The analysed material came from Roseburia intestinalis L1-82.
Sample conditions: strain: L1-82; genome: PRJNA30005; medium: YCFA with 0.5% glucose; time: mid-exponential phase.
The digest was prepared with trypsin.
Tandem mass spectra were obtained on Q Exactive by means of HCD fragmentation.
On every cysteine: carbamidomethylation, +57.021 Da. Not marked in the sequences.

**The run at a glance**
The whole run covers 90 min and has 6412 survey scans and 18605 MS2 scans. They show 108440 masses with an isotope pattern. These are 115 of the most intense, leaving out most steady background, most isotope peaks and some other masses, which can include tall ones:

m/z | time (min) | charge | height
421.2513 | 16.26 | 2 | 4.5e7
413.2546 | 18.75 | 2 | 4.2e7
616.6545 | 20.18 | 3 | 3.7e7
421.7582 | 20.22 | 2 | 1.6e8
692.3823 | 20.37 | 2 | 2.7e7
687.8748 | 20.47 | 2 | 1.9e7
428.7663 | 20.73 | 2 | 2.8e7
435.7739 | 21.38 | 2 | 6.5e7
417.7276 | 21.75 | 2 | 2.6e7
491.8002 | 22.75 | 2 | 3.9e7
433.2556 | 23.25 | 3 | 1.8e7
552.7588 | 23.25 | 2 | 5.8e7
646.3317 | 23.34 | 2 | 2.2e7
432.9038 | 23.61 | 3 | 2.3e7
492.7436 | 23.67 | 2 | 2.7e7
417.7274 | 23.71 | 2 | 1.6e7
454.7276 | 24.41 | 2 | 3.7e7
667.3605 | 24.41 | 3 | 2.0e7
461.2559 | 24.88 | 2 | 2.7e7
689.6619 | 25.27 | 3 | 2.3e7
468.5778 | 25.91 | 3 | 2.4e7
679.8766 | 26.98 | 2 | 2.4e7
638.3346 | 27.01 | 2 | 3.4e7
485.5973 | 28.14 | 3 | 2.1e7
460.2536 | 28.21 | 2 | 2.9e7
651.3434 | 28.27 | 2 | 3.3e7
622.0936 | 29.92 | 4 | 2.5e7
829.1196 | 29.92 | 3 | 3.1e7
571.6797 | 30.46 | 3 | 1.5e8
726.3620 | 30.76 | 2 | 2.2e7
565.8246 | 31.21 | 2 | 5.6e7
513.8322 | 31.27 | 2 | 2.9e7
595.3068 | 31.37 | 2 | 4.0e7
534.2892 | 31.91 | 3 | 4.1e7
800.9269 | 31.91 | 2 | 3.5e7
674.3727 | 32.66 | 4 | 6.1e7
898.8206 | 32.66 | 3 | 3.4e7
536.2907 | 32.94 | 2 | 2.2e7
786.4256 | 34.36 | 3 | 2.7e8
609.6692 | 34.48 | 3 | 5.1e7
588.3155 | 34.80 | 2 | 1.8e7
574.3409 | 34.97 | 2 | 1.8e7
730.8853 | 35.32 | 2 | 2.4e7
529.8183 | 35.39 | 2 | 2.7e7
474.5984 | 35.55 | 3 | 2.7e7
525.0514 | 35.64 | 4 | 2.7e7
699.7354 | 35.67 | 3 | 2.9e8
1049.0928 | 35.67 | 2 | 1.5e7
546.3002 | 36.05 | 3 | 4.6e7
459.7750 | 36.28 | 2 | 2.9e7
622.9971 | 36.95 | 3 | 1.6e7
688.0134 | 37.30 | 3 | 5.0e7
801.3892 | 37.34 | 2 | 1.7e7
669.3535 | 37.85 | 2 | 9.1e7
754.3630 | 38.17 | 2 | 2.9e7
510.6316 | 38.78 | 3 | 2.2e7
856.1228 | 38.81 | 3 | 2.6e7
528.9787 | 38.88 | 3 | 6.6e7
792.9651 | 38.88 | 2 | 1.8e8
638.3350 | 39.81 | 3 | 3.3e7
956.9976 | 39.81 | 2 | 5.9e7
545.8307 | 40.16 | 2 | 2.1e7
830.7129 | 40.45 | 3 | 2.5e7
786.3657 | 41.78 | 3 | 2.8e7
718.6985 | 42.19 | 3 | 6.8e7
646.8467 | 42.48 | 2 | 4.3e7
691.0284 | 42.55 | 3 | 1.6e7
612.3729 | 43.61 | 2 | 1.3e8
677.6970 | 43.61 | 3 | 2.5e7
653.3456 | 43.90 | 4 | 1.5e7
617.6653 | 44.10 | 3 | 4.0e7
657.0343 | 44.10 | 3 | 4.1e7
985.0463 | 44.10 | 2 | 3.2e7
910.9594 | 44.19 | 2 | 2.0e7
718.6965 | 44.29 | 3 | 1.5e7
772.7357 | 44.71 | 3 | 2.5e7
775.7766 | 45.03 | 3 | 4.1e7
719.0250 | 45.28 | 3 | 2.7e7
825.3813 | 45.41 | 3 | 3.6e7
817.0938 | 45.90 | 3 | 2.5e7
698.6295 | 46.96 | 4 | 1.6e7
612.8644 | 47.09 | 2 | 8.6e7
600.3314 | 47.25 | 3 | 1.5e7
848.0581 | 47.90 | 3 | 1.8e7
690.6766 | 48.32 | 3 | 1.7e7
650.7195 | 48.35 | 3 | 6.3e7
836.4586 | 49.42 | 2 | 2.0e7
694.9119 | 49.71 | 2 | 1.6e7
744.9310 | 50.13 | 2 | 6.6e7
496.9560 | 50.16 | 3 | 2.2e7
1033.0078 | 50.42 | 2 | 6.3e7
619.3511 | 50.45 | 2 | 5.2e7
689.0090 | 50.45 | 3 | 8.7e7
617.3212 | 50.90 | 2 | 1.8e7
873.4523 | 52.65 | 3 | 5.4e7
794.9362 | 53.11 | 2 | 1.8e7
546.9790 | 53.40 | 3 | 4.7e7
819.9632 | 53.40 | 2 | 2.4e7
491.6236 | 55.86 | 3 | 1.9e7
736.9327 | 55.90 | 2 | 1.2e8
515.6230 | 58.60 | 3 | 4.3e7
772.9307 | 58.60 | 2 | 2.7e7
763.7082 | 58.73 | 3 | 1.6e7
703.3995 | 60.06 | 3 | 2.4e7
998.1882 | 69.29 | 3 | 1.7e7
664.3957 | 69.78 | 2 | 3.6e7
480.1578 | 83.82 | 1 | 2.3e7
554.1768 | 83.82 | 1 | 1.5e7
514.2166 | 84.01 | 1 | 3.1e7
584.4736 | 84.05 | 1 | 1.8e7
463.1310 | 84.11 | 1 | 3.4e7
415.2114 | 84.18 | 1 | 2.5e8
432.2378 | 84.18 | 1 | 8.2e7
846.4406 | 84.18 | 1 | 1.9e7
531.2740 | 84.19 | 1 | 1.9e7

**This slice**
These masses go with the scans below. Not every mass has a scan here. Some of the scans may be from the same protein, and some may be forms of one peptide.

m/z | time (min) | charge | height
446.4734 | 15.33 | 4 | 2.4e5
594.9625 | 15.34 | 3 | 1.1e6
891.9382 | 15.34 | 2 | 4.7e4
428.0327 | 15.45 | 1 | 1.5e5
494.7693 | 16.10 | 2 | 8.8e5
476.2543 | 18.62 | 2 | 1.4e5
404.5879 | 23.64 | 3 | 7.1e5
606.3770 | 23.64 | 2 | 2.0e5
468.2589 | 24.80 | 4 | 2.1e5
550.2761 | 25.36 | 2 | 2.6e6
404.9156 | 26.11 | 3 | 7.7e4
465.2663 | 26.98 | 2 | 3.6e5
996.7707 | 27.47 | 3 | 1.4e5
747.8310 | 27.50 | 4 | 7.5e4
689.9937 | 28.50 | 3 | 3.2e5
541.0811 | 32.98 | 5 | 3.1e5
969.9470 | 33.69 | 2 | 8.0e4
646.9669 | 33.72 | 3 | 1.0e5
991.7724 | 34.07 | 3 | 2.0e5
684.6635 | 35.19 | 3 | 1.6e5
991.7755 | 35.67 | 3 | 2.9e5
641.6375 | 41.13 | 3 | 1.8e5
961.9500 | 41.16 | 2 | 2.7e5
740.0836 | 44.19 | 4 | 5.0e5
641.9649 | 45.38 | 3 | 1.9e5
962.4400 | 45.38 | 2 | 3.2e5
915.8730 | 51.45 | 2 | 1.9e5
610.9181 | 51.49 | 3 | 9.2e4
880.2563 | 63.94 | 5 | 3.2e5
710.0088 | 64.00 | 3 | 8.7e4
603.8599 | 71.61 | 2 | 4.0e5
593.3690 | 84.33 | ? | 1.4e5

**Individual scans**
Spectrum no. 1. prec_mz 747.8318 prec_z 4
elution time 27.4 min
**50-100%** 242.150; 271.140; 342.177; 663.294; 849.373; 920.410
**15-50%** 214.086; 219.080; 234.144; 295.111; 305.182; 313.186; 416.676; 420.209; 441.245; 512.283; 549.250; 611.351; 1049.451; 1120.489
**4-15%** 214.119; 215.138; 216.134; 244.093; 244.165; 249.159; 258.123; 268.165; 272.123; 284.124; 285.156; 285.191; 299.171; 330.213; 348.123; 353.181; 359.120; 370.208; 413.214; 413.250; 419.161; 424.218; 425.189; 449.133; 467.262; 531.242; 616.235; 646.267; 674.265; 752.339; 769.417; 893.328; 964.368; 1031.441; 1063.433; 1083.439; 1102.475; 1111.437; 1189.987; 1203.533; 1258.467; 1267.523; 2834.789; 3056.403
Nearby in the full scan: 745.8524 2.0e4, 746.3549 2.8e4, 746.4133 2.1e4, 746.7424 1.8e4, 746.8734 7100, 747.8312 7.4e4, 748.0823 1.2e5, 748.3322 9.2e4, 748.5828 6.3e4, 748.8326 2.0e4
Suggested sequence: AVAAQAVNSDAKDM[+15.9949]DAFM[+15.9949]AEAWNEDASK 99%
Source protein: Elongation factor Ts (tsf, C7GBS4)
Fragment ions:
214.12,internal-VN
216.13,y2-H2O+
219.08,internal-M[+15.9949]A
234.14,y2+
242.15,b3+
244.09,internal-NE
258.12,internal-AW
271.14,internal-AAQ
272.12,internal-AEA
285.16,internal-AVN
285.19,a4+
295.11,internal-FM[+15.9949]
299.17,internal-QAV
305.18,y3+
313.19,b4+
342.18,internal-AAQA
348.12,internal-M[+15.9949]AE
359.12,internal-NED
370.21,internal-VAAQ
413.21,internal-QAVN
413.25,a5+
416.68,y7-NH3++
419.16,internal-M[+15.9949]AEA
420.21,y4+
424.22,b5-NH3+
425.19,y7++
441.25,b5+
449.13,internal-DM[+15.9949]DA
512.28,b6+
531.24,y5-H2O+
549.25,y5+
611.35,b7+
646.27,y6-NH3+
663.29,y6+
752.34,b15++
849.37,y7+
920.41,y8+
1049.45,y9+
1102.48,y10-H2O+
1120.49,y10+
1203.53,y11-CH4SO+
1267.52,y11+

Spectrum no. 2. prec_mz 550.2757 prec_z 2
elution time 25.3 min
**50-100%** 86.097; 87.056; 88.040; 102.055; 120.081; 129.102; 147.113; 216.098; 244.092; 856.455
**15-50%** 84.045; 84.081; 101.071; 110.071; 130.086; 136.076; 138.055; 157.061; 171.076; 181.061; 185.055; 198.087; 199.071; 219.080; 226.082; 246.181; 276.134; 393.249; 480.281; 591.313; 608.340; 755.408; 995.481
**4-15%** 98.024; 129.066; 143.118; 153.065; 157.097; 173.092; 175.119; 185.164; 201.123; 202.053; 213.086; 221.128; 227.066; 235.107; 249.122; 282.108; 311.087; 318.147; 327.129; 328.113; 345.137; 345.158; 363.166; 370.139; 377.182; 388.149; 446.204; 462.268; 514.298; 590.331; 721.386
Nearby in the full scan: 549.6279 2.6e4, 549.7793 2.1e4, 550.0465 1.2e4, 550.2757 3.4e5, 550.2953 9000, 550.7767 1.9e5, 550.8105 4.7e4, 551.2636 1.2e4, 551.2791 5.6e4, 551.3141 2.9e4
Suggested sequence: NETFQSFVK 99%
Source protein: Elongation factor Ts (tsf, C7GBS4)
Fragment ions:
84.05,imm E-H2O
84.08,imm K-NH3
87.06,a1+
101.07,imm Q
102.06,imm E
120.08,imm F
129.10,y1-H2O+
130.09,y1-NH3+
147.11,y1+
216.10,a2+
221.13,internal-TF-CO
226.08,b2-H2O+
227.07,b2-NH3+
235.11,internal-SF
244.09,b2+
246.18,y2+
249.12,internal-TF
276.13,internal-FQ
327.13,b3-H2O+
328.11,b3-NH3+
345.14,b3+
345.16,internal-FQS-H2O
363.17,internal-FQS
377.18,internal-TFQ
393.25,y3+
462.27,y4-H2O+
480.28,y4+
590.33,y5-H2O+
591.31,y5-NH3+
608.34,y5+
755.41,y6+
856.46,y7+

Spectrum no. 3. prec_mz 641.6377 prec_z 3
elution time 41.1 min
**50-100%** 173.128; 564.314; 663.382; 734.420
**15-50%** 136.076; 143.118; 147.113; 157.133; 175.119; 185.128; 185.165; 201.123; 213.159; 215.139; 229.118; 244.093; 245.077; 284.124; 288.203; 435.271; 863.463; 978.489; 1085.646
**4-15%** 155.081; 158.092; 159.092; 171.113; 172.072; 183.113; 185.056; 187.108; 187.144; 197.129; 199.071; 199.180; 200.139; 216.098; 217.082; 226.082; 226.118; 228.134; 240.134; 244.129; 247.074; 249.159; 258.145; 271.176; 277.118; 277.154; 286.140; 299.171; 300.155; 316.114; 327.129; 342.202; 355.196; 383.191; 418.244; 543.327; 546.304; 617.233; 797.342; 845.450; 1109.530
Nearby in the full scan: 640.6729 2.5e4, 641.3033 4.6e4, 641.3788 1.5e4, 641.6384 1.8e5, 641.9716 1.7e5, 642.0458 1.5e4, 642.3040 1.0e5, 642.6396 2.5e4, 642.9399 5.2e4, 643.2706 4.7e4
Suggested sequence: ALNETNGNMDEAVEFLR 99%
Source protein: Elongation factor Ts (tsf, C7GBS4)
Fragment ions:
143.12,internal-AV-CO
157.13,a2+
158.09,y1-NH3+
171.11,internal-AV
172.07,internal-NG
175.12,y1+
185.13,b2+
200.14,internal-LN-CO
201.12,internal-VE-CO
216.10,internal-TN
217.08,internal-DE-CO
226.08,internal-NE-H2O
228.13,internal-LN
229.12,internal-VE
244.09,internal-NE
245.08,internal-DE
247.07,internal-MD
271.18,a3+
277.12,internal-EF
288.20,y2+
299.17,b3+
300.16,internal-EAV
316.11,internal-DEA
418.24,y3-NH3+
435.27,y3+
546.30,y4-H2O+
564.31,y4+
663.38,y5+
734.42,y6+
797.34,b8-NH3+
845.45,y7-H2O+
863.46,y7+
978.49,y8+
1109.53,y9+

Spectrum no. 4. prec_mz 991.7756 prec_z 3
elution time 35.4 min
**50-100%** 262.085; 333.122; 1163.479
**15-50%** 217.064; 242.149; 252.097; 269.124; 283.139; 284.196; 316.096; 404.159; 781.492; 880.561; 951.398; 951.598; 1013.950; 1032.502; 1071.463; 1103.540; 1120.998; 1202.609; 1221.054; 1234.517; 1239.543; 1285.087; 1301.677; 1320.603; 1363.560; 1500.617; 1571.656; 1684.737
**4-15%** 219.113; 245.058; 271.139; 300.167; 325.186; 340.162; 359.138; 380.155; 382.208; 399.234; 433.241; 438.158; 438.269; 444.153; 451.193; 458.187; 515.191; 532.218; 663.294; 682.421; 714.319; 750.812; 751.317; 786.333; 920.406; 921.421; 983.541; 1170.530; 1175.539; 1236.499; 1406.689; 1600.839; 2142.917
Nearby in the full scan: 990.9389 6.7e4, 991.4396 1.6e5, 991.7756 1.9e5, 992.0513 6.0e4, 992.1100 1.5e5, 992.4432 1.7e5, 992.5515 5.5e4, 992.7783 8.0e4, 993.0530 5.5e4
Suggested sequence: AVAAQAVNSDAKDMDAFM[+15.9949]AEAWNEDASK at M+1 30% or AVAAQAVNSDAKDM[+15.9949]DAFMAEAWNEDASK at M+1 5% or another sequence or form 65%
The fragments leave the site open.
Source protein: Elongation factor Ts (tsf, C7GBS4), if the peptide is right
Fragment ions (best match):
242.15,b3+
532.22,y5-NH3+
663.29,y6+
920.41,y8+
2142.92,y19-H2O+

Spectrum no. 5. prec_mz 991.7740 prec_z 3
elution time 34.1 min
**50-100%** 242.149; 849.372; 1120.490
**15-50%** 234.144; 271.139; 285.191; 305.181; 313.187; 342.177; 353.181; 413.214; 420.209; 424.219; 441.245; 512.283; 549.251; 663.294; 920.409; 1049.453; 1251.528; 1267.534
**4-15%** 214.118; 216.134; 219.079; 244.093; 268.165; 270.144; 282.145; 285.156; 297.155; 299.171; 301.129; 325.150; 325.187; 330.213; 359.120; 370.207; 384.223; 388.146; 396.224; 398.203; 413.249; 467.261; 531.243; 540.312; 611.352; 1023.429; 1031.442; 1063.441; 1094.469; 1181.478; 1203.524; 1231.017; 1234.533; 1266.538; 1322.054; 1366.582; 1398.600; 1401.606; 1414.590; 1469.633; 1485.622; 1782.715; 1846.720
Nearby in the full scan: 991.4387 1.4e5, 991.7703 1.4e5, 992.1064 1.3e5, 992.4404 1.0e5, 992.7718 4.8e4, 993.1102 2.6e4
Suggested sequence: AVAAQAVNSDAKDM[+15.9949]DAFMAEAWNEDASK at M+1 95%
Source protein: Elongation factor Ts (tsf, C7GBS4)
Fragment ions:
214.12,internal-VN
216.13,y2-H2O+
234.14,y2+
242.15,b3+
244.09,internal-NE
271.14,internal-AAQ
285.16,internal-AVN
285.19,a4+
299.17,internal-QAV
301.13,internal-WN
305.18,y3+
313.19,b4+
342.18,internal-AAQA
359.12,internal-NED
370.21,internal-VAAQ
388.15,internal-NSDA
413.21,internal-QAVN
413.25,a5+
420.21,y4+
424.22,b5-NH3+
441.25,b5+
512.28,b6+
531.24,y5-H2O+
549.25,y5+
611.35,b7+
663.29,y6+
849.37,y7+
920.41,y8+
1023.43,y18++
1031.44,y9-H2O+
1049.45,y9+
1120.49,y10+
1181.48,y21++
1203.52,b23-H2O++
1231.02,y22++
1234.53,y23-CH4SO++
1251.53,y11+
1266.54,y23++
1322.05,y24-NH3++
1398.60,y12+
1401.61,y26++
1469.63,y13+
1782.72,y16-CH4SO+
1846.72,y16+

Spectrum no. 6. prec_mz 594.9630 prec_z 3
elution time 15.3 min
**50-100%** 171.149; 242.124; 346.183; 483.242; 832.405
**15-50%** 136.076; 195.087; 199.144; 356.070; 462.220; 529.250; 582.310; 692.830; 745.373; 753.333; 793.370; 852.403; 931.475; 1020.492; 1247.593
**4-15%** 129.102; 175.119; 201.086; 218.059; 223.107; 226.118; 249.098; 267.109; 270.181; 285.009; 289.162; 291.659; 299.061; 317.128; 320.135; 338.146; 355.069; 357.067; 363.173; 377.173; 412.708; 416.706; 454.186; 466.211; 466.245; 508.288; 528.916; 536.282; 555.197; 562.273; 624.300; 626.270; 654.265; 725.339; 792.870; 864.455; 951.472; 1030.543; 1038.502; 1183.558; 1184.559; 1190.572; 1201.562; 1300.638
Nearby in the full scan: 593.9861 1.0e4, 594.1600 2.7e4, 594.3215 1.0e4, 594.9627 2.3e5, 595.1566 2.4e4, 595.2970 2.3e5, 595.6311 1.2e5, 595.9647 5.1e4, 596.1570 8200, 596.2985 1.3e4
Suggested sequence: VVAEHGCVVSYVHGGGR 99%
Source protein: Elongation factor Ts (tsf, C7GBS4)
Fragment ions:
136.08,imm Y
171.15,a2+
175.12,y1+
195.09,internal-HG
199.14,b2+
201.09,internal-AE
218.06,internal-GC
242.12,y5++
249.10,internal-EH-H2O
267.11,internal-EH
270.18,b3+
289.16,y3+
291.66,y6++
317.13,internal-GCV
320.14,internal-AEH-H2O
338.15,internal-AEH
346.18,y4+
377.17,b7++
416.71,y8++
454.19,internal-HGCV
466.21,y5-NH3+
466.25,y9++
483.24,y5+
508.29,a5+
528.92,y15+++
529.25,y15+++ iso1
536.28,b5+
582.31,y6+
624.30,y12++
692.83,y13++
725.34,a7+
745.37,y7+
753.33,b7+
792.87,y15++
793.37,y15++ iso1
832.41,y8+
852.40,b8+
931.48,y9+
951.47,b9+
1020.49,b10-H2O+
1030.54,y10+
1038.50,b10+
1183.56,b11-H2O+
1184.56,b11-H2O+ iso1
1190.57,y11+
1201.56,b11+
1247.59,y12+
1300.64,b12+

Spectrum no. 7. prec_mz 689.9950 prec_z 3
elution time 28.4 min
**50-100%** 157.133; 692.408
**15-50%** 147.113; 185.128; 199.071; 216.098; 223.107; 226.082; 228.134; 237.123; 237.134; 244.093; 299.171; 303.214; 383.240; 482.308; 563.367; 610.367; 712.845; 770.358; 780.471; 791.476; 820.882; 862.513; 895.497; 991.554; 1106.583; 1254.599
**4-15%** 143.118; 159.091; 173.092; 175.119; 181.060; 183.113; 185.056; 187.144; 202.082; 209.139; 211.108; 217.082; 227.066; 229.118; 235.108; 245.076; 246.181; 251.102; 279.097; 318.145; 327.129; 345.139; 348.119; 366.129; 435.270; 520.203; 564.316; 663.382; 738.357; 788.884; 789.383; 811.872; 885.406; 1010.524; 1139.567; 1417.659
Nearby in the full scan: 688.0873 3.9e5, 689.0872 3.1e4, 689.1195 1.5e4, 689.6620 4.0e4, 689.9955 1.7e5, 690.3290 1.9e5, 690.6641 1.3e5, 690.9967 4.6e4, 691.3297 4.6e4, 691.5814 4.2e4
Suggested sequence: ALNETN[+0.9840]GNM[+15.9949]DEAVEFLRK 98%
Source protein: Elongation factor Ts (tsf, C7GBS4)
Fragment ions:
147.11,y1+
157.13,a2+
185.13,b2+
199.07,internal-TN[+0.9840]-H2O
211.11,internal-VE-H2O
216.10,internal-NE-CO
217.08,internal-TN[+0.9840]
226.08,internal-NE-H2O
227.07,internal-DE-H2O
228.13,internal-LN
229.12,internal-VE
244.09,internal-NE
245.08,internal-DE
299.17,b3+
303.21,y2+
327.13,internal-NET-H2O
345.14,internal-NET
563.37,y4+
692.41,y5+
712.85,y12++
738.36,y13-CH4SO++
770.36,y13++
788.88,y14-CH4SO++
789.38,y14-CH4SO++ iso1
791.48,y6+
811.87,y14-H2O++
820.88,y14++
862.51,y7+
885.41,y15++
991.55,y8+
1106.58,y9+

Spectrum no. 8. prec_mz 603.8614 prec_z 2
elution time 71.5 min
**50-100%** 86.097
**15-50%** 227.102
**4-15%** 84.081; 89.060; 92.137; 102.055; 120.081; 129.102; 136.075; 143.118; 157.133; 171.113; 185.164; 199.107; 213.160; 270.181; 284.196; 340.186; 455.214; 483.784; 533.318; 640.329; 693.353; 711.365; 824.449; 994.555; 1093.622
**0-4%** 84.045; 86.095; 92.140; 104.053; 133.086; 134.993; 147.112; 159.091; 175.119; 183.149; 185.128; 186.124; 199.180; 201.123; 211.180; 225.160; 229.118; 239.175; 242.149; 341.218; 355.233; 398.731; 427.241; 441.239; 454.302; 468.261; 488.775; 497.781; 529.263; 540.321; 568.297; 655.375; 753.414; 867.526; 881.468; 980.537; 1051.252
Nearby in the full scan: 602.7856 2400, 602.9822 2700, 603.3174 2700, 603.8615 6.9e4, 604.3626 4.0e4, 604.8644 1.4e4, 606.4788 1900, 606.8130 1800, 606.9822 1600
Suggested sequence: no confident match

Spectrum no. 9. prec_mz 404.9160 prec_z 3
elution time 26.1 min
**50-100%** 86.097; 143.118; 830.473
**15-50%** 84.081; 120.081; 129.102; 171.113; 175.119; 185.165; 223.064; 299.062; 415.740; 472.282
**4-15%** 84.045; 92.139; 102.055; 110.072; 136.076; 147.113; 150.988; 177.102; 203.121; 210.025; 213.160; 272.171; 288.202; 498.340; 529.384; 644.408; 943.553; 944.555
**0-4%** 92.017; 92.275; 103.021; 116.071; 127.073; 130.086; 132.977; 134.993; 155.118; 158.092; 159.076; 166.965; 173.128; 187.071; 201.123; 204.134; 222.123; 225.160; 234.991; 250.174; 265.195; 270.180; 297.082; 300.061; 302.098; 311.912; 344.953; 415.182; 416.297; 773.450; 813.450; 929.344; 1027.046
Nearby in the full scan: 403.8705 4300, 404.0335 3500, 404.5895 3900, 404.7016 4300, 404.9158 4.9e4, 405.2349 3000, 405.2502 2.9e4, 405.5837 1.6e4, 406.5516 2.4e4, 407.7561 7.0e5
Suggested sequence: VAVIGEN[+0.9840]LKIR 99%
Source protein: Elongation factor Ts (tsf, C7GBS4)
Fragment ions:
84.05,imm E-H2O
84.08,imm K-NH3
86.10,imm L/I
102.06,imm E
143.12,a2+
158.09,y1-NH3+
159.08,internal-GE-CO
171.11,b2+
175.12,y1+
185.17,internal-VI-CO
187.07,internal-GE
213.16,internal-VI
265.20,y4++
270.18,b3+
288.20,y2+
302.10,internal-GEN[+0.9840]
415.18,internal-IGEN[+0.9840]
415.74,y7++
416.30,y3+
472.28,y8++
529.38,y4+
644.41,y5+
773.45,y6+
813.45,y7-NH3+
830.47,y7+
943.55,y8+

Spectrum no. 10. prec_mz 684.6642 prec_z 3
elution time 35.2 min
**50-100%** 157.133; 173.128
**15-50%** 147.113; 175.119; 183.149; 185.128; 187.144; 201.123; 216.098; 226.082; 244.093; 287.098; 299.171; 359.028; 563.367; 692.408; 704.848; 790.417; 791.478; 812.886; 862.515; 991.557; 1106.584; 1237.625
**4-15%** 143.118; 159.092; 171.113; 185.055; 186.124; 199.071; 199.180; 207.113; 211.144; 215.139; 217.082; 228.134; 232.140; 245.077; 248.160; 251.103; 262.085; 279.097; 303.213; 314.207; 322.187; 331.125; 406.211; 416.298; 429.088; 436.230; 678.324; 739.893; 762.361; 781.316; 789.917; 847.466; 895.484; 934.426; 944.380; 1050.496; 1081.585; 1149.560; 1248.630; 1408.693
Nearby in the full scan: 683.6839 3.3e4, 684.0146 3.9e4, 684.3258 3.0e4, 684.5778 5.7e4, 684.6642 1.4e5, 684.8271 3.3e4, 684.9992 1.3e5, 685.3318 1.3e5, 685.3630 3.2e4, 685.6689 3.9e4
Relative to scan 7, the neutral mass is about 15.99 Da lighter. Shared peaks include that scan's y1+, y2+, y4+, y5+, y6+, y7+, y8+ and y9+. Moved by the same mass, divided by the ion's charge: that scan's y12++ to 704.85, y13++ to 762.36, y14++ to 812.89.
Suggested sequence: ALNETN[+0.9840]GNMDEAVEFLRK 99%
Source protein: Elongation factor Ts (tsf, C7GBS4)
Fragment ions:
143.12,internal-AV-CO
147.11,y1+
157.13,a2+
171.11,internal-AV
185.13,b2+
199.07,internal-TN[+0.9840]-H2O
216.10,internal-NE-CO
217.08,internal-TN[+0.9840]
226.08,internal-NE-H2O
228.13,internal-LN
244.09,internal-NE
245.08,internal-DE
287.10,internal-N[+0.9840]GN
299.17,b3+
303.21,y2+
416.30,y3+
563.37,y4+
692.41,y5+
704.85,y12++
762.36,y13++
791.48,y6+
812.89,y14++
862.52,y7+
934.43,y16++
991.56,y8+
1106.58,y9+
1237.63,y10+
1408.69,y12+

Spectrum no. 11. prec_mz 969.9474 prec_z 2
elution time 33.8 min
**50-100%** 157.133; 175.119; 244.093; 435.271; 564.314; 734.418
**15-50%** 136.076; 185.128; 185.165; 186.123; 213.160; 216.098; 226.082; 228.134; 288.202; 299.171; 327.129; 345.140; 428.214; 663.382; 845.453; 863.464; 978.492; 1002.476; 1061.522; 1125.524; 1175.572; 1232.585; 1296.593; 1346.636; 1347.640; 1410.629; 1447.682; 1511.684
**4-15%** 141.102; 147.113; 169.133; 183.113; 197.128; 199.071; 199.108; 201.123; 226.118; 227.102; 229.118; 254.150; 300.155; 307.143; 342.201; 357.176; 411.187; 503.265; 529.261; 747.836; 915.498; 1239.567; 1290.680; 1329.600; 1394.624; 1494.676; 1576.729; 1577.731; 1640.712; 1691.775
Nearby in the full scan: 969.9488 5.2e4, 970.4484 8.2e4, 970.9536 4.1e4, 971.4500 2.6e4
Relative to scan 3, this peptide measures about 15.99 Da heavier. Shared peaks include that scan's y1+, y2+, y3+, y4+, y5+, y6+, y7+ and y8+. Shifted by that mass: that scan's y9+ to 1125.52.
Suggested sequence: ALNETNGNM[+15.9949]DEAVEFLR 99%
Source protein: Elongation factor Ts (tsf, C7GBS4)
Fragment ions:
157.13,a2+
175.12,y1+
185.13,b2+
201.12,internal-VE-CO
216.10,internal-TN
226.08,internal-NE-H2O
228.13,internal-LN
229.12,internal-VE
244.09,internal-NE
288.20,y2+
299.17,b3+
300.16,internal-EAV
327.13,internal-NET-H2O
345.14,internal-NET
357.18,internal-LNE
411.19,b4-NH3+
428.21,b4+
435.27,y3+
529.26,b5+
564.31,y4+
663.38,y5+
734.42,y6+
747.84,y13-NH3++
845.45,y7-H2O+
863.46,y7+
978.49,y8+
1061.52,y9-CH4SO+
1125.52,y9+
1175.57,y10-CH4SO+
1232.59,y11-CH4SO+
1239.57,y10+
1296.59,y11+
1346.64,y12-CH4SO+
1347.64,y12-CH4SO+ iso1
1410.63,y12+
1447.68,y13-CH4SO+
1511.68,y13+
1576.73,y14-CH4SO+
1577.73,y14-CH4SO+ iso1
1640.71,y14+

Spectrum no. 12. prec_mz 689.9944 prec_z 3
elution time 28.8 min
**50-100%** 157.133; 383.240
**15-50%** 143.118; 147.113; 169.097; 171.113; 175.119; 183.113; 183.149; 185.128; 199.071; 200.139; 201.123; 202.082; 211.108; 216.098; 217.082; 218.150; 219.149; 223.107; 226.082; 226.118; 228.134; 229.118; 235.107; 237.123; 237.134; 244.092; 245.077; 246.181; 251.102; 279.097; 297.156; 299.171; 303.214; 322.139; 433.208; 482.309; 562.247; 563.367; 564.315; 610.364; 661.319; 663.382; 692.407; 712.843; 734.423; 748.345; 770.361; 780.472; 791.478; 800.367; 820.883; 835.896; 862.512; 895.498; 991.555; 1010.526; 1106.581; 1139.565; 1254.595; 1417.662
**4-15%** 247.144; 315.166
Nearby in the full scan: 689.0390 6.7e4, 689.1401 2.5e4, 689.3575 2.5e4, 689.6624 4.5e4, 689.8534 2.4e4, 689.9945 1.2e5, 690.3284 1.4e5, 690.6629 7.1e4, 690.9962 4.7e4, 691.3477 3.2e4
The same precursor as scan 7 and at about the same time. Shared peaks include scan 7's y5+, y6+, y7+, y8+, y9+, y12++, y13++ and y14++.
Suggested sequence: ALNETN[+0.9840]GNM[+15.9949]DEAVEFLRK 98%
Source protein: Elongation factor Ts (tsf, C7GBS4)
Fragment ions:
147.11,y1+
157.13,a2+
185.13,b2+
200.14,y3-NH3++
299.17,b3+
303.21,y2+
563.37,y4+
692.41,y5+
712.84,y12++
770.36,y13++
791.48,y6+
820.88,y14++
862.51,y7+
991.56,y8+
1106.58,y9+
Probably co-isolated: INSYATYDEDDGIQVHVK, 3+, precursor 689.66. Ions: b2+ 228.13, y2+ 246.18, b3+ 315.17, y3+ 383.24, y4+ 482.31, y5+ 610.36, y7+ 780.47, y8+ 895.50, y9+ 1010.53, y10+ 1139.57, y11+ 1254.60, y12+ 1417.66

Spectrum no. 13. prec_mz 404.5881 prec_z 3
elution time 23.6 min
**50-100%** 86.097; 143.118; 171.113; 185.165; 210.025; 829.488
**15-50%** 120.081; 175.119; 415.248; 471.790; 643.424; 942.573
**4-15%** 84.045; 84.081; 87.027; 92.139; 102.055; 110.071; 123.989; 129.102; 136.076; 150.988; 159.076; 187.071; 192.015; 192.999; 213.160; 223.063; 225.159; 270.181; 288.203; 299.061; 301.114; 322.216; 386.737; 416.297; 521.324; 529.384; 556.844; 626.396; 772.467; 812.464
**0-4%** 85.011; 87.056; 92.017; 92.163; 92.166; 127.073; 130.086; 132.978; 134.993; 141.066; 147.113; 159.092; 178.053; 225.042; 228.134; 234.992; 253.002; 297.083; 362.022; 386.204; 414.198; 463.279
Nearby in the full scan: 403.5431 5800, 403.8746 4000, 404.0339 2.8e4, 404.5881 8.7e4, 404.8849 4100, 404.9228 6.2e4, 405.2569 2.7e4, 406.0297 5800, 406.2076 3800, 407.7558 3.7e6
Compared with scan 9, the neutral mass is about 0.98 Da lighter. Shared peaks include that scan's b2+, b3+, y1+, y2+, y3+ and y4+. Moved by the same mass, divided by the ion's charge: that scan's y5+ to 643.42, y6+ to 772.47, y7+ to 829.49, y7++ to 415.25, y8+ to 942.57.
Suggested sequence: VAVIGENLKIR 99%
Source protein: Elongation factor Ts (tsf, C7GBS4)
Fragment ions:
84.05,imm E-H2O
84.08,imm K-NH3
86.10,imm L/I
87.06,imm N
102.06,imm E
143.12,a2+
159.08,internal-GE-CO
171.11,b2+
175.12,y1+
185.17,internal-VI-CO
187.07,internal-GE
213.16,internal-VI
228.13,internal-NL
270.18,b3+
288.20,y2+
301.11,internal-GEN
322.22,y5++
386.74,y6++
414.20,internal-IGEN
415.25,y7++
416.30,y3+
463.28,y8-NH3++
471.79,y8++
521.32,y9++
529.38,y4+
556.84,y10++
626.40,y5-NH3+
643.42,y5+
772.47,y6+
812.46,y7-NH3+
829.49,y7+
942.57,y8+

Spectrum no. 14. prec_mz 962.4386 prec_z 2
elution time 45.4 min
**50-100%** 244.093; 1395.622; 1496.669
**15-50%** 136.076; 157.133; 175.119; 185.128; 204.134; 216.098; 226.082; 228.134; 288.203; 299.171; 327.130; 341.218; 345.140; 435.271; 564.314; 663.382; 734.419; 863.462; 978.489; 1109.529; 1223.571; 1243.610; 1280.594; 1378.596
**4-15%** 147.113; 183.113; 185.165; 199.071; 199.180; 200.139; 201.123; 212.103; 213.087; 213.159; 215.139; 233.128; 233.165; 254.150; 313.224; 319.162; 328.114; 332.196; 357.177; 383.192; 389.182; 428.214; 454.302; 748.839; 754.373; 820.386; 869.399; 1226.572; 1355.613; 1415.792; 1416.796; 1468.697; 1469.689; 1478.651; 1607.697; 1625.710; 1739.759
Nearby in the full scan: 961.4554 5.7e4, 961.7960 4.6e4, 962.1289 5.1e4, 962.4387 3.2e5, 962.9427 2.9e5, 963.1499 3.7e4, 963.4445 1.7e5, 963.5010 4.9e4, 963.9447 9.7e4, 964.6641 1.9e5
Relative to scan 3, the neutral mass is about 0.97 Da heavier. Recurring here: that scan's y2+, y3+, y4+, y5+, y6+, y7+, y8+ and y9+.
Suggested sequence: ALNETN[+0.9840]GNMDEAVEFLR 99%
Source protein: Elongation factor Ts (tsf, C7GBS4)
Fragment ions:
157.13,a2+
175.12,y1+
185.13,b2+
200.14,internal-LN-CO
216.10,internal-NE-CO
226.08,internal-NE-H2O
228.13,internal-LN
244.09,internal-NE
288.20,y2+
299.17,b3+
327.13,internal-NET-H2O
345.14,internal-NET
357.18,internal-LNE
428.21,b4+
435.27,y3+
564.31,y4+
663.38,y5+
734.42,y6+
748.84,y13++
863.46,y7+
978.49,y8+
1109.53,y9+
1223.57,y10+
1280.59,y11+
1378.60,y12-NH3+
1395.62,y12+
1478.65,y13-H2O+
1496.67,y13+
1607.70,y14-H2O+
1625.71,y14+
1739.76,y15+

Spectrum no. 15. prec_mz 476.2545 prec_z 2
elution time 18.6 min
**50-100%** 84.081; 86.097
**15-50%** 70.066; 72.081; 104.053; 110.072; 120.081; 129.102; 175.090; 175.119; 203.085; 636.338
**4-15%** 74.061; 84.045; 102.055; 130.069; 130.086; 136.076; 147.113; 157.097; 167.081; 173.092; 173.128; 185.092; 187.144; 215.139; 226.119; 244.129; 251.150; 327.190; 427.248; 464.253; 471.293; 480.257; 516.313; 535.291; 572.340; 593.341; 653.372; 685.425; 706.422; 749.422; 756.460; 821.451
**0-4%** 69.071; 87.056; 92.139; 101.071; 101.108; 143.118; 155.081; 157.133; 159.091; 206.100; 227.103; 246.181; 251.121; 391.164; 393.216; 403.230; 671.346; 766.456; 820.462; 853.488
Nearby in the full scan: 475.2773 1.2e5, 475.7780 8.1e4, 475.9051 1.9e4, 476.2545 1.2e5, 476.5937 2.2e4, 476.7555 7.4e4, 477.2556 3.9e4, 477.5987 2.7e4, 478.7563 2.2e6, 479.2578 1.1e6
Suggested sequence: MAITAAM[+15.9949]VK 99%
Source protein: Elongation factor Ts (tsf, C7GBS4)
Fragment ions:
72.08,imm V
74.06,imm T
84.08,imm K-NH3
86.10,imm L/I
101.11,imm K
104.05,imm M
129.10,y1-H2O+
130.09,y1-NH3+
147.11,y1+
155.08,internal-TA-H2O
173.09,internal-TA
175.09,a2+
187.14,internal-IT-CO
203.09,b2+
215.14,internal-IT
226.12,internal-TAA-H2O
244.13,internal-TAA
246.18,y2+
391.16,internal-TAAM[+15.9949]
393.22,y3+
464.25,y4+
471.29,y5-CH4SO+
535.29,y5+
572.34,y6-CH4SO+
636.34,y6+
685.43,y7-CH4SO+
749.42,y7+
756.46,y8-CH4SO+
820.46,y8+

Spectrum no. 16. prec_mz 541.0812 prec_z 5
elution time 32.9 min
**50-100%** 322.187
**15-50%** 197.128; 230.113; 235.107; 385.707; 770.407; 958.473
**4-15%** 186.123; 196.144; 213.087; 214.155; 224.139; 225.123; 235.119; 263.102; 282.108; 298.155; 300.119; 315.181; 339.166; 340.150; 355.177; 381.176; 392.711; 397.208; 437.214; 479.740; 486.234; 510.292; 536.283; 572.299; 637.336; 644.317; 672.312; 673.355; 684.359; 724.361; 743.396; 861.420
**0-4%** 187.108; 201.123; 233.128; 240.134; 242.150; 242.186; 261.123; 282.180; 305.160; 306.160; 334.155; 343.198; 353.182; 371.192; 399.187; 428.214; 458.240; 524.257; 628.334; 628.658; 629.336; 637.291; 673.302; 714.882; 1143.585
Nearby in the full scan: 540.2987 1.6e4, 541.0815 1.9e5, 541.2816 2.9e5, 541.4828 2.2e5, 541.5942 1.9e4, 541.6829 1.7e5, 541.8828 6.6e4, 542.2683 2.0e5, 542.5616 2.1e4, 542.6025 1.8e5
Suggested sequence: none found

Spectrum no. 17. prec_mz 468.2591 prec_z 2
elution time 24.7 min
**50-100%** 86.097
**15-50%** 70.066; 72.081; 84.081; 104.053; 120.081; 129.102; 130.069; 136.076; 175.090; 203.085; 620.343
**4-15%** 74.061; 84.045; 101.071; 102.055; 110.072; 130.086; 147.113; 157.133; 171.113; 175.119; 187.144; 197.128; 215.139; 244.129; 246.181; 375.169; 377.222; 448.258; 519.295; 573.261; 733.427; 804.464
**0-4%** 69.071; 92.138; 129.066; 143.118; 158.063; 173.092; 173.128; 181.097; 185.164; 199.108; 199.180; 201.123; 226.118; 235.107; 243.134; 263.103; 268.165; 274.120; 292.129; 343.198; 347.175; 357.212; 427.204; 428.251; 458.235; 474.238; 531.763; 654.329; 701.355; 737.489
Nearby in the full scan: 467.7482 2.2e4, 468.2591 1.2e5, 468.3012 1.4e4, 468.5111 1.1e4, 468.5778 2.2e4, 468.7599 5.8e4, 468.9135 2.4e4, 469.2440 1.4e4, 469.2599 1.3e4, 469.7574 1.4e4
Against scan 15, this peptide measures about 15.99 Da lighter. The peaks in common include that scan's b2+, y1+ and y2+. Moved by the same mass: scan 15's y3+ to 377.22, y4+ to 448.26, y5+ to 519.30, y6+ to 620.34, y7+ to 733.43.
Suggested sequence: MAITAAMVK 99%
Source protein: Elongation factor Ts (tsf, C7GBS4)
Fragment ions:
72.08,imm V
74.06,imm T
84.08,imm K-NH3
86.10,imm L/I
104.05,imm M
129.10,y1-H2O+
130.09,y1-NH3+
147.11,y1+
173.09,internal-TA
175.09,a2+
187.14,internal-IT-CO
197.13,internal-IT-H2O
203.09,b2+
215.14,internal-IT
226.12,internal-TAA-H2O
244.13,internal-TAA
246.18,y2+
274.12,internal-AAM
357.21,internal-AITA
375.17,internal-TAAM
377.22,y3+
448.26,y4+
519.30,y5+
620.34,y6+
733.43,y7+
804.46,y8+

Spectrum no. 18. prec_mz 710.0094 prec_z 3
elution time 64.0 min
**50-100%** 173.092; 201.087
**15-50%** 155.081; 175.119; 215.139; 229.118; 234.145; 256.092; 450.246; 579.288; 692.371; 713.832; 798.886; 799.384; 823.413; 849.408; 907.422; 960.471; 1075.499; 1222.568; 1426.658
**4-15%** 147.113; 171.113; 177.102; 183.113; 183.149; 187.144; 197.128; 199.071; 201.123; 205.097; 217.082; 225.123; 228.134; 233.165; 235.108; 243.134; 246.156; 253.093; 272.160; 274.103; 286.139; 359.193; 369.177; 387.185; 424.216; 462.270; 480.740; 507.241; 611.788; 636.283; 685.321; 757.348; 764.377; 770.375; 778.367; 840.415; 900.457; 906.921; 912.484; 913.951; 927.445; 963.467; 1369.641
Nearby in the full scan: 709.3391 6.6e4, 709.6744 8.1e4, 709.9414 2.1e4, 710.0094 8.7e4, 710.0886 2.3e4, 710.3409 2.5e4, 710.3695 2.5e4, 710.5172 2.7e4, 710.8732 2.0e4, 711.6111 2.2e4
Suggested sequence: AEIDTGIGFFDHMLEGFAR at M+2 99%
Source protein: Imidazoleglycerol-phosphate dehydratase (hisB, C7G7R9)
Fragment ions:
171.11,internal-GI
173.09,a2+
175.12,y1+
177.10,internal-GF-CO
199.07,internal-DT-H2O
201.09,b2+
201.12,internal-ID-CO
205.10,internal-GF
215.14,internal-EI-CO
217.08,internal-DT
225.12,internal-EI-H2O
228.13,internal-GIG
229.12,internal-ID
243.13,internal-EI
246.16,y2+
253.09,internal-DH
256.09,internal-DTG-H2O
272.16,internal-TGI
274.10,internal-DTG
387.19,internal-IDTG
450.25,y4+
480.74,y8++
579.29,y5+
611.79,y10++
685.32,y11++
692.37,y6+
713.83,y12++
770.38,y13++
798.89,y14++
799.38,y14++ iso1
823.41,y7+
849.41,y15++
906.92,y16++
907.42,y16++ iso1
960.47,y8+
963.47,y17++
1075.50,y9+
1222.57,y10+
1369.64,y11+
1426.66,y12+

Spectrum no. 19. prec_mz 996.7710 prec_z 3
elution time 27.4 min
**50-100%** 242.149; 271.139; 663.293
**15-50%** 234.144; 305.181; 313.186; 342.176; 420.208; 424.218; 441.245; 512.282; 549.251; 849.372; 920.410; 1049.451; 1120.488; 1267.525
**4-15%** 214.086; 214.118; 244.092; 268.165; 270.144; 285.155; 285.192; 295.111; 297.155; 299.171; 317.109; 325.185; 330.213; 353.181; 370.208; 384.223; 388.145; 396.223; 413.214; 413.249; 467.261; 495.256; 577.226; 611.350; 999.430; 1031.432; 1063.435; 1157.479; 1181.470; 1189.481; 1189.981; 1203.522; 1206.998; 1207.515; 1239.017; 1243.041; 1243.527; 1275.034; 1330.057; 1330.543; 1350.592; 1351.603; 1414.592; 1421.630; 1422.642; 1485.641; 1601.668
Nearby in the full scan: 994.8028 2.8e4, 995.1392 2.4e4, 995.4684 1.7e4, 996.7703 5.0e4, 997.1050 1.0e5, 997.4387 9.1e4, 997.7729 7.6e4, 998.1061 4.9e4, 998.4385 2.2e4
The same neutral mass as scan 1, at another charge and at about the same time. Recurring here: that scan's y4+, y5+, y6+, y7+, y8+, y9+, y10+ and y11+.
Suggested sequence: AVAAQAVNSDAKDM[+15.9949]DAFM[+15.9949]AEAWNEDASK 99%
Source protein: Elongation factor Ts (tsf, C7GBS4)
Fragment ions:
214.12,internal-VN
234.14,y2+
242.15,b3+
244.09,internal-NE
271.14,internal-AAQ
285.16,internal-AVN
285.19,a4+
295.11,internal-FM[+15.9949]
299.17,internal-QAV
305.18,y3+
313.19,b4+
317.11,internal-NSD
342.18,internal-AAQA
370.21,internal-VAAQ
388.15,internal-NSDA
413.21,internal-QAVN
413.25,a5+
420.21,y4+
424.22,b5-NH3+
441.25,b5+
495.26,b6-NH3+
512.28,b6+
549.25,y5+
611.35,b7+
663.29,y6+
849.37,y7+
920.41,y8+
999.43,y18-CH4SO++
1031.43,y18++
1049.45,y9+
1120.49,y10+
1157.48,y21-CH4SO++
1189.48,y21++
1189.98,y21++ iso1
1203.52,y11-CH4SO+
1239.02,y22++
1267.53,y11+
1330.06,y24-NH3++
1350.59,y12-CH4SO+
1351.60,y12-CH4SO+ iso1
1414.59,y12+
1421.63,y13-CH4SO+
1422.64,y13-CH4SO+ iso1
1485.64,y13+

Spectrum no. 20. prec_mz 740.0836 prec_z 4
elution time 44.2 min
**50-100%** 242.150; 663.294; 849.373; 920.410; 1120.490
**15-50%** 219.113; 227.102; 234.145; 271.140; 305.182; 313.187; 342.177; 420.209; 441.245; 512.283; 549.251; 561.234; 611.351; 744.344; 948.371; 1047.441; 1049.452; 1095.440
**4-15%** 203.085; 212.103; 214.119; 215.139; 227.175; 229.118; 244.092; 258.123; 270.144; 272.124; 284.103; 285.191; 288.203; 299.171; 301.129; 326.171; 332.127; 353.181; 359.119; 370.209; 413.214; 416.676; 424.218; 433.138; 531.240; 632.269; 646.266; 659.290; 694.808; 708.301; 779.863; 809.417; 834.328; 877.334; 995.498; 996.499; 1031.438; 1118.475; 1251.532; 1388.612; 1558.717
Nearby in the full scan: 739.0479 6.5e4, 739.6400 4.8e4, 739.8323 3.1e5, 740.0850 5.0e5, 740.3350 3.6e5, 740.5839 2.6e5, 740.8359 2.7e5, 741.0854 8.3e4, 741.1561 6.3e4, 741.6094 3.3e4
Suggested sequence: AVAAQAVNSDAKDMDAFMAEAWNEDASK at M+1 99%
Source protein: Elongation factor Ts (tsf, C7GBS4)
Fragment ions:
203.09,internal-MA
214.12,internal-VN
219.11,internal-AF
234.15,y2+
242.15,b3+
244.09,internal-NE
258.12,internal-AW
271.14,internal-AAQ
272.12,internal-AEA
285.19,a4+
299.17,internal-QAV
301.13,internal-WN
305.18,y3+
313.19,b4+
332.13,internal-MAE
342.18,internal-AAQA
359.12,internal-NED
370.21,internal-VAAQ
413.21,internal-QAVN
416.68,y7-NH3++
420.21,y4+
424.22,b5-NH3+
433.14,internal-DMDA
441.25,b5+
512.28,b6+
531.24,y5-H2O+
549.25,y5+
611.35,b7+
646.27,y6-NH3+
663.29,y6+
744.34,b15++
779.86,b16++
849.37,y7+
920.41,y8+
1031.44,y9-H2O+
1049.45,y9+
1120.49,y10+
1251.53,y11+
1558.72,b16+

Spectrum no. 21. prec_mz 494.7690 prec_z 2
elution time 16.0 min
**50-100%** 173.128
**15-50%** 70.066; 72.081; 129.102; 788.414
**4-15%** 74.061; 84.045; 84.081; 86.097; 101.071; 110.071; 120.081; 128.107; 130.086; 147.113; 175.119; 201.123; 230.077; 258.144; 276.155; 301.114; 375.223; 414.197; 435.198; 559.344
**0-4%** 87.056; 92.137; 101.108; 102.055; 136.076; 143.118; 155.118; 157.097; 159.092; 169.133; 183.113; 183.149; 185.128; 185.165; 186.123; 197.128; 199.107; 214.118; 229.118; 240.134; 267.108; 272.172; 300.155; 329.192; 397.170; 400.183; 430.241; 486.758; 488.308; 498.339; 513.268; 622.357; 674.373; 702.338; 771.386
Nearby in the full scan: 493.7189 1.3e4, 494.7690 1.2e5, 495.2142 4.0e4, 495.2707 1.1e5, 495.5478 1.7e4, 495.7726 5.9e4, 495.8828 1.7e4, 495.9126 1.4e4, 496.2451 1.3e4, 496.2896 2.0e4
Suggested sequence: TVNDALVEK 99%
Source protein: Elongation factor Ts (tsf, C7GBS4)
Fragment ions:
72.08,imm V
74.06,a1+
84.05,imm E-H2O
84.08,imm K-NH3
86.10,imm L/I
87.06,imm N
101.11,imm K
102.06,imm E
129.10,y1-H2O+
130.09,y1-NH3+
147.11,y1+
173.13,a2+
183.11,b2-H2O+
185.13,internal-AL
186.12,internal-VN-CO
201.12,b2+
214.12,internal-VN
229.12,internal-VE
230.08,internal-ND
258.14,y2-H2O+
276.16,y2+
300.16,internal-DAL
301.11,internal-NDA
375.22,y3+
400.18,internal-VNDA
414.20,internal-NDAL
488.31,y4+
559.34,y5+
674.37,y6+
771.39,y7-NH3+
788.41,y7+

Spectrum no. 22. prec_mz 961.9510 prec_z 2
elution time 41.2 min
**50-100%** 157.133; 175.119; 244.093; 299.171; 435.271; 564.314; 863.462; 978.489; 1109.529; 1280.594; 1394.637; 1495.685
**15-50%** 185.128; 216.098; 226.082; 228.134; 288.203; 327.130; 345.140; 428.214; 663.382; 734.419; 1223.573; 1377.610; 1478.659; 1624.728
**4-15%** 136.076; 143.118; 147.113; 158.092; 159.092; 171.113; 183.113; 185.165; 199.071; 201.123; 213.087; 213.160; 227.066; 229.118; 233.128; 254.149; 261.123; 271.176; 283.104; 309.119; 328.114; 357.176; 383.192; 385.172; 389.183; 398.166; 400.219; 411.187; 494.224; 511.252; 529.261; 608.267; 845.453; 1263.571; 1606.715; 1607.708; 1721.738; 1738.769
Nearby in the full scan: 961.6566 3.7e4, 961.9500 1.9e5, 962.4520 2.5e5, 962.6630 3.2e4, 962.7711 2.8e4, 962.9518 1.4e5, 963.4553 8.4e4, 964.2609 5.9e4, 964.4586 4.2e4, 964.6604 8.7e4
The same neutral mass as scan 3, at another charge and at about the same time. Recurring here: scan 3's y2+, y3+, y4+, y5+, y6+, y7+, y8+ and y9+.
Suggested sequence: ALNETNGNMDEAVEFLR 99%
Source protein: Elongation factor Ts (tsf, C7GBS4)
Fragment ions:
143.12,internal-AV-CO
157.13,a2+
158.09,y1-NH3+
171.11,internal-AV
175.12,y1+
185.13,b2+
201.12,internal-VE-CO
216.10,internal-TN
226.08,internal-NE-H2O
228.13,internal-LN
229.12,internal-VE
244.09,internal-NE
271.18,a3+
288.20,y2+
299.17,b3+
327.13,internal-NET-H2O
345.14,internal-NET
357.18,internal-LNE
400.22,a4+
411.19,b4-NH3+
428.21,b4+
435.27,y3+
511.25,b5-H2O+
529.26,b5+
564.31,y4+
663.38,y5+
734.42,y6+
845.45,y7-H2O+
863.46,y7+
978.49,y8+
1109.53,y9+
1223.57,y10+
1263.57,y11-NH3+
1280.59,y11+
1377.61,y12-NH3+
1394.64,y12+
1478.66,y13-NH3+
1495.69,y13+
1606.72,y14-H2O+
1607.71,y14-NH3+
1624.73,y14+
1721.74,y15-NH3+
1738.77,y15+

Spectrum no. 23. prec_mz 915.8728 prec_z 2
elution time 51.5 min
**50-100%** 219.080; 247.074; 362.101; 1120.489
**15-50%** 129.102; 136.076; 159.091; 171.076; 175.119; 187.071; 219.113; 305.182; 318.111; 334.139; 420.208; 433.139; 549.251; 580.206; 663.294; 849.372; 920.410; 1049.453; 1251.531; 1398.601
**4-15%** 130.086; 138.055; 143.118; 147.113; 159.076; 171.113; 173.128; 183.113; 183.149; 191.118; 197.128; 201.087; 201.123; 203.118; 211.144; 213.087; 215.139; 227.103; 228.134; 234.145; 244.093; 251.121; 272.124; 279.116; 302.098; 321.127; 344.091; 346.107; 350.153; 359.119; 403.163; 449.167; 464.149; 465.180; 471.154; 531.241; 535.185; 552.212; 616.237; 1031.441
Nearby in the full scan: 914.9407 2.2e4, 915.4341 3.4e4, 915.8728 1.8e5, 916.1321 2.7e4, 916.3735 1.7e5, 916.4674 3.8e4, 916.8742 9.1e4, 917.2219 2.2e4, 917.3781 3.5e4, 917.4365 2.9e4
Compared with scan 19, this peptide measures about 1157.56 Da lighter. Recurring here: that scan's y3+, y4+, y5+, y6+, y7+, y8+, y9+ and y10+.
Suggested sequence: DMDAFMAEAWNEDASK 99%
Source protein: Elongation factor Ts (tsf, C7GBS4)
Fragment ions:
129.10,y1-H2O+
130.09,y1-NH3+
147.11,y1+
159.08,internal-AS
159.09,imm W
187.07,internal-DA
191.12,internal-AF-CO
201.09,internal-AE
219.08,a2+
219.11,internal-AF
234.15,y2+
244.09,internal-NE
247.07,b2+
251.12,internal-FM-CO
272.12,internal-AEA
279.12,internal-FM
305.18,y3+
318.11,internal-MDA
334.14,internal-DAF
344.09,b3-H2O+
350.15,internal-AFM
359.12,internal-NED
362.10,b3+
403.16,internal-MAEA
420.21,y4+
433.14,b4+
465.18,internal-MDAF
531.24,y5-H2O+
549.25,y5+
552.21,a5+
580.21,b5+
663.29,y6+
849.37,y7+
920.41,y8+
1031.44,y9-H2O+
1049.45,y9+
1120.49,y10+
1251.53,y11+
1398.60,y12+

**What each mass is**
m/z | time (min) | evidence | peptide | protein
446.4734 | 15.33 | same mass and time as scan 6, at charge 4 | VVAEHGCVVSYVHGGGR | tsf
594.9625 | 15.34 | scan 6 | VVAEHGCVVSYVHGGGR | tsf
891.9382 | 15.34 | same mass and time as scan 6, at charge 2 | VVAEHGCVVSYVHGGGR | tsf
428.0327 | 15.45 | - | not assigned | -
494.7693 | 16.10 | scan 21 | TVNDALVEK | tsf
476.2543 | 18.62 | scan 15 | MAITAAM[+15.9949]VK | tsf
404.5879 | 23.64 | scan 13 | VAVIGENLKIR | tsf
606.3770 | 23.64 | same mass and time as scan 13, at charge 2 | VAVIGENLKIR | tsf
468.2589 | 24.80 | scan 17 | MAITAAMVK | tsf
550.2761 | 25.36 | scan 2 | NETFQSFVK | tsf
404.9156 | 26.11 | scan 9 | VAVIGEN[+0.9840]LKIR | tsf
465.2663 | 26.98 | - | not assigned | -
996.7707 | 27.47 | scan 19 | AVAAQAVNSDAKDM[+15.9949]DAFM[+15.9949]AEAWNEDASK | tsf
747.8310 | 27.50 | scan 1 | AVAAQAVNSDAKDM[+15.9949]DAFM[+15.9949]AEAWNEDASK | tsf
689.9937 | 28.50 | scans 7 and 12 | ALNETN[+0.9840]GNM[+15.9949]DEAVEFLRK | tsf
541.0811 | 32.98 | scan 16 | not assigned | -
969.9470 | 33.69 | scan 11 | ALNETNGNM[+15.9949]DEAVEFLR | tsf
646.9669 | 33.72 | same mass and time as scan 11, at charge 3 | ALNETNGNM[+15.9949]DEAVEFLR | tsf
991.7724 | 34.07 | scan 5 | AVAAQAVNSDAKDM[+15.9949]DAFMAEAWNEDASK at M+1 | tsf
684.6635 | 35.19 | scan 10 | ALNETN[+0.9840]GNMDEAVEFLRK | tsf
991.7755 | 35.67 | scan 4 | AVAAQAVNSDAKDMDAFM[+15.9949]AEAWNEDASK at M+1 (only a guess) | tsf, if the peptide is right
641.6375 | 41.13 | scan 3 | ALNETNGNMDEAVEFLR | tsf
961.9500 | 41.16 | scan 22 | ALNETNGNMDEAVEFLR | tsf
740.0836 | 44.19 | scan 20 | AVAAQAVNSDAKDMDAFMAEAWNEDASK at M+1 | tsf
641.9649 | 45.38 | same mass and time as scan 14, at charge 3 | ALNETN[+0.9840]GNMDEAVEFLR | tsf
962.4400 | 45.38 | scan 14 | ALNETN[+0.9840]GNMDEAVEFLR | tsf
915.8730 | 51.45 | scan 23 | DMDAFMAEAWNEDASK | tsf
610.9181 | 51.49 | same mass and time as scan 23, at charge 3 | DMDAFMAEAWNEDASK | tsf
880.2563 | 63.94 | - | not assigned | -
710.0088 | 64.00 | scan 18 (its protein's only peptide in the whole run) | AEIDTGIGFFDHMLEGFAR at M+2 | hisB (rests on one peptide)
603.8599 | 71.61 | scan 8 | not assigned | -
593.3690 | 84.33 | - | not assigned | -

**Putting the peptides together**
- Scans 1, 2, 3, 5, 6, 7, 9, 10, 11, 12, 13, 14, 15, 17, 19, 20, 21, 22 and 23: 9 peptides of Elongation factor Ts (tsf, C7GBS4). These scans cover residues 1-9, 25-42, 86-142 and 147-163 of its 311 residues. Scan 4 may belong here too.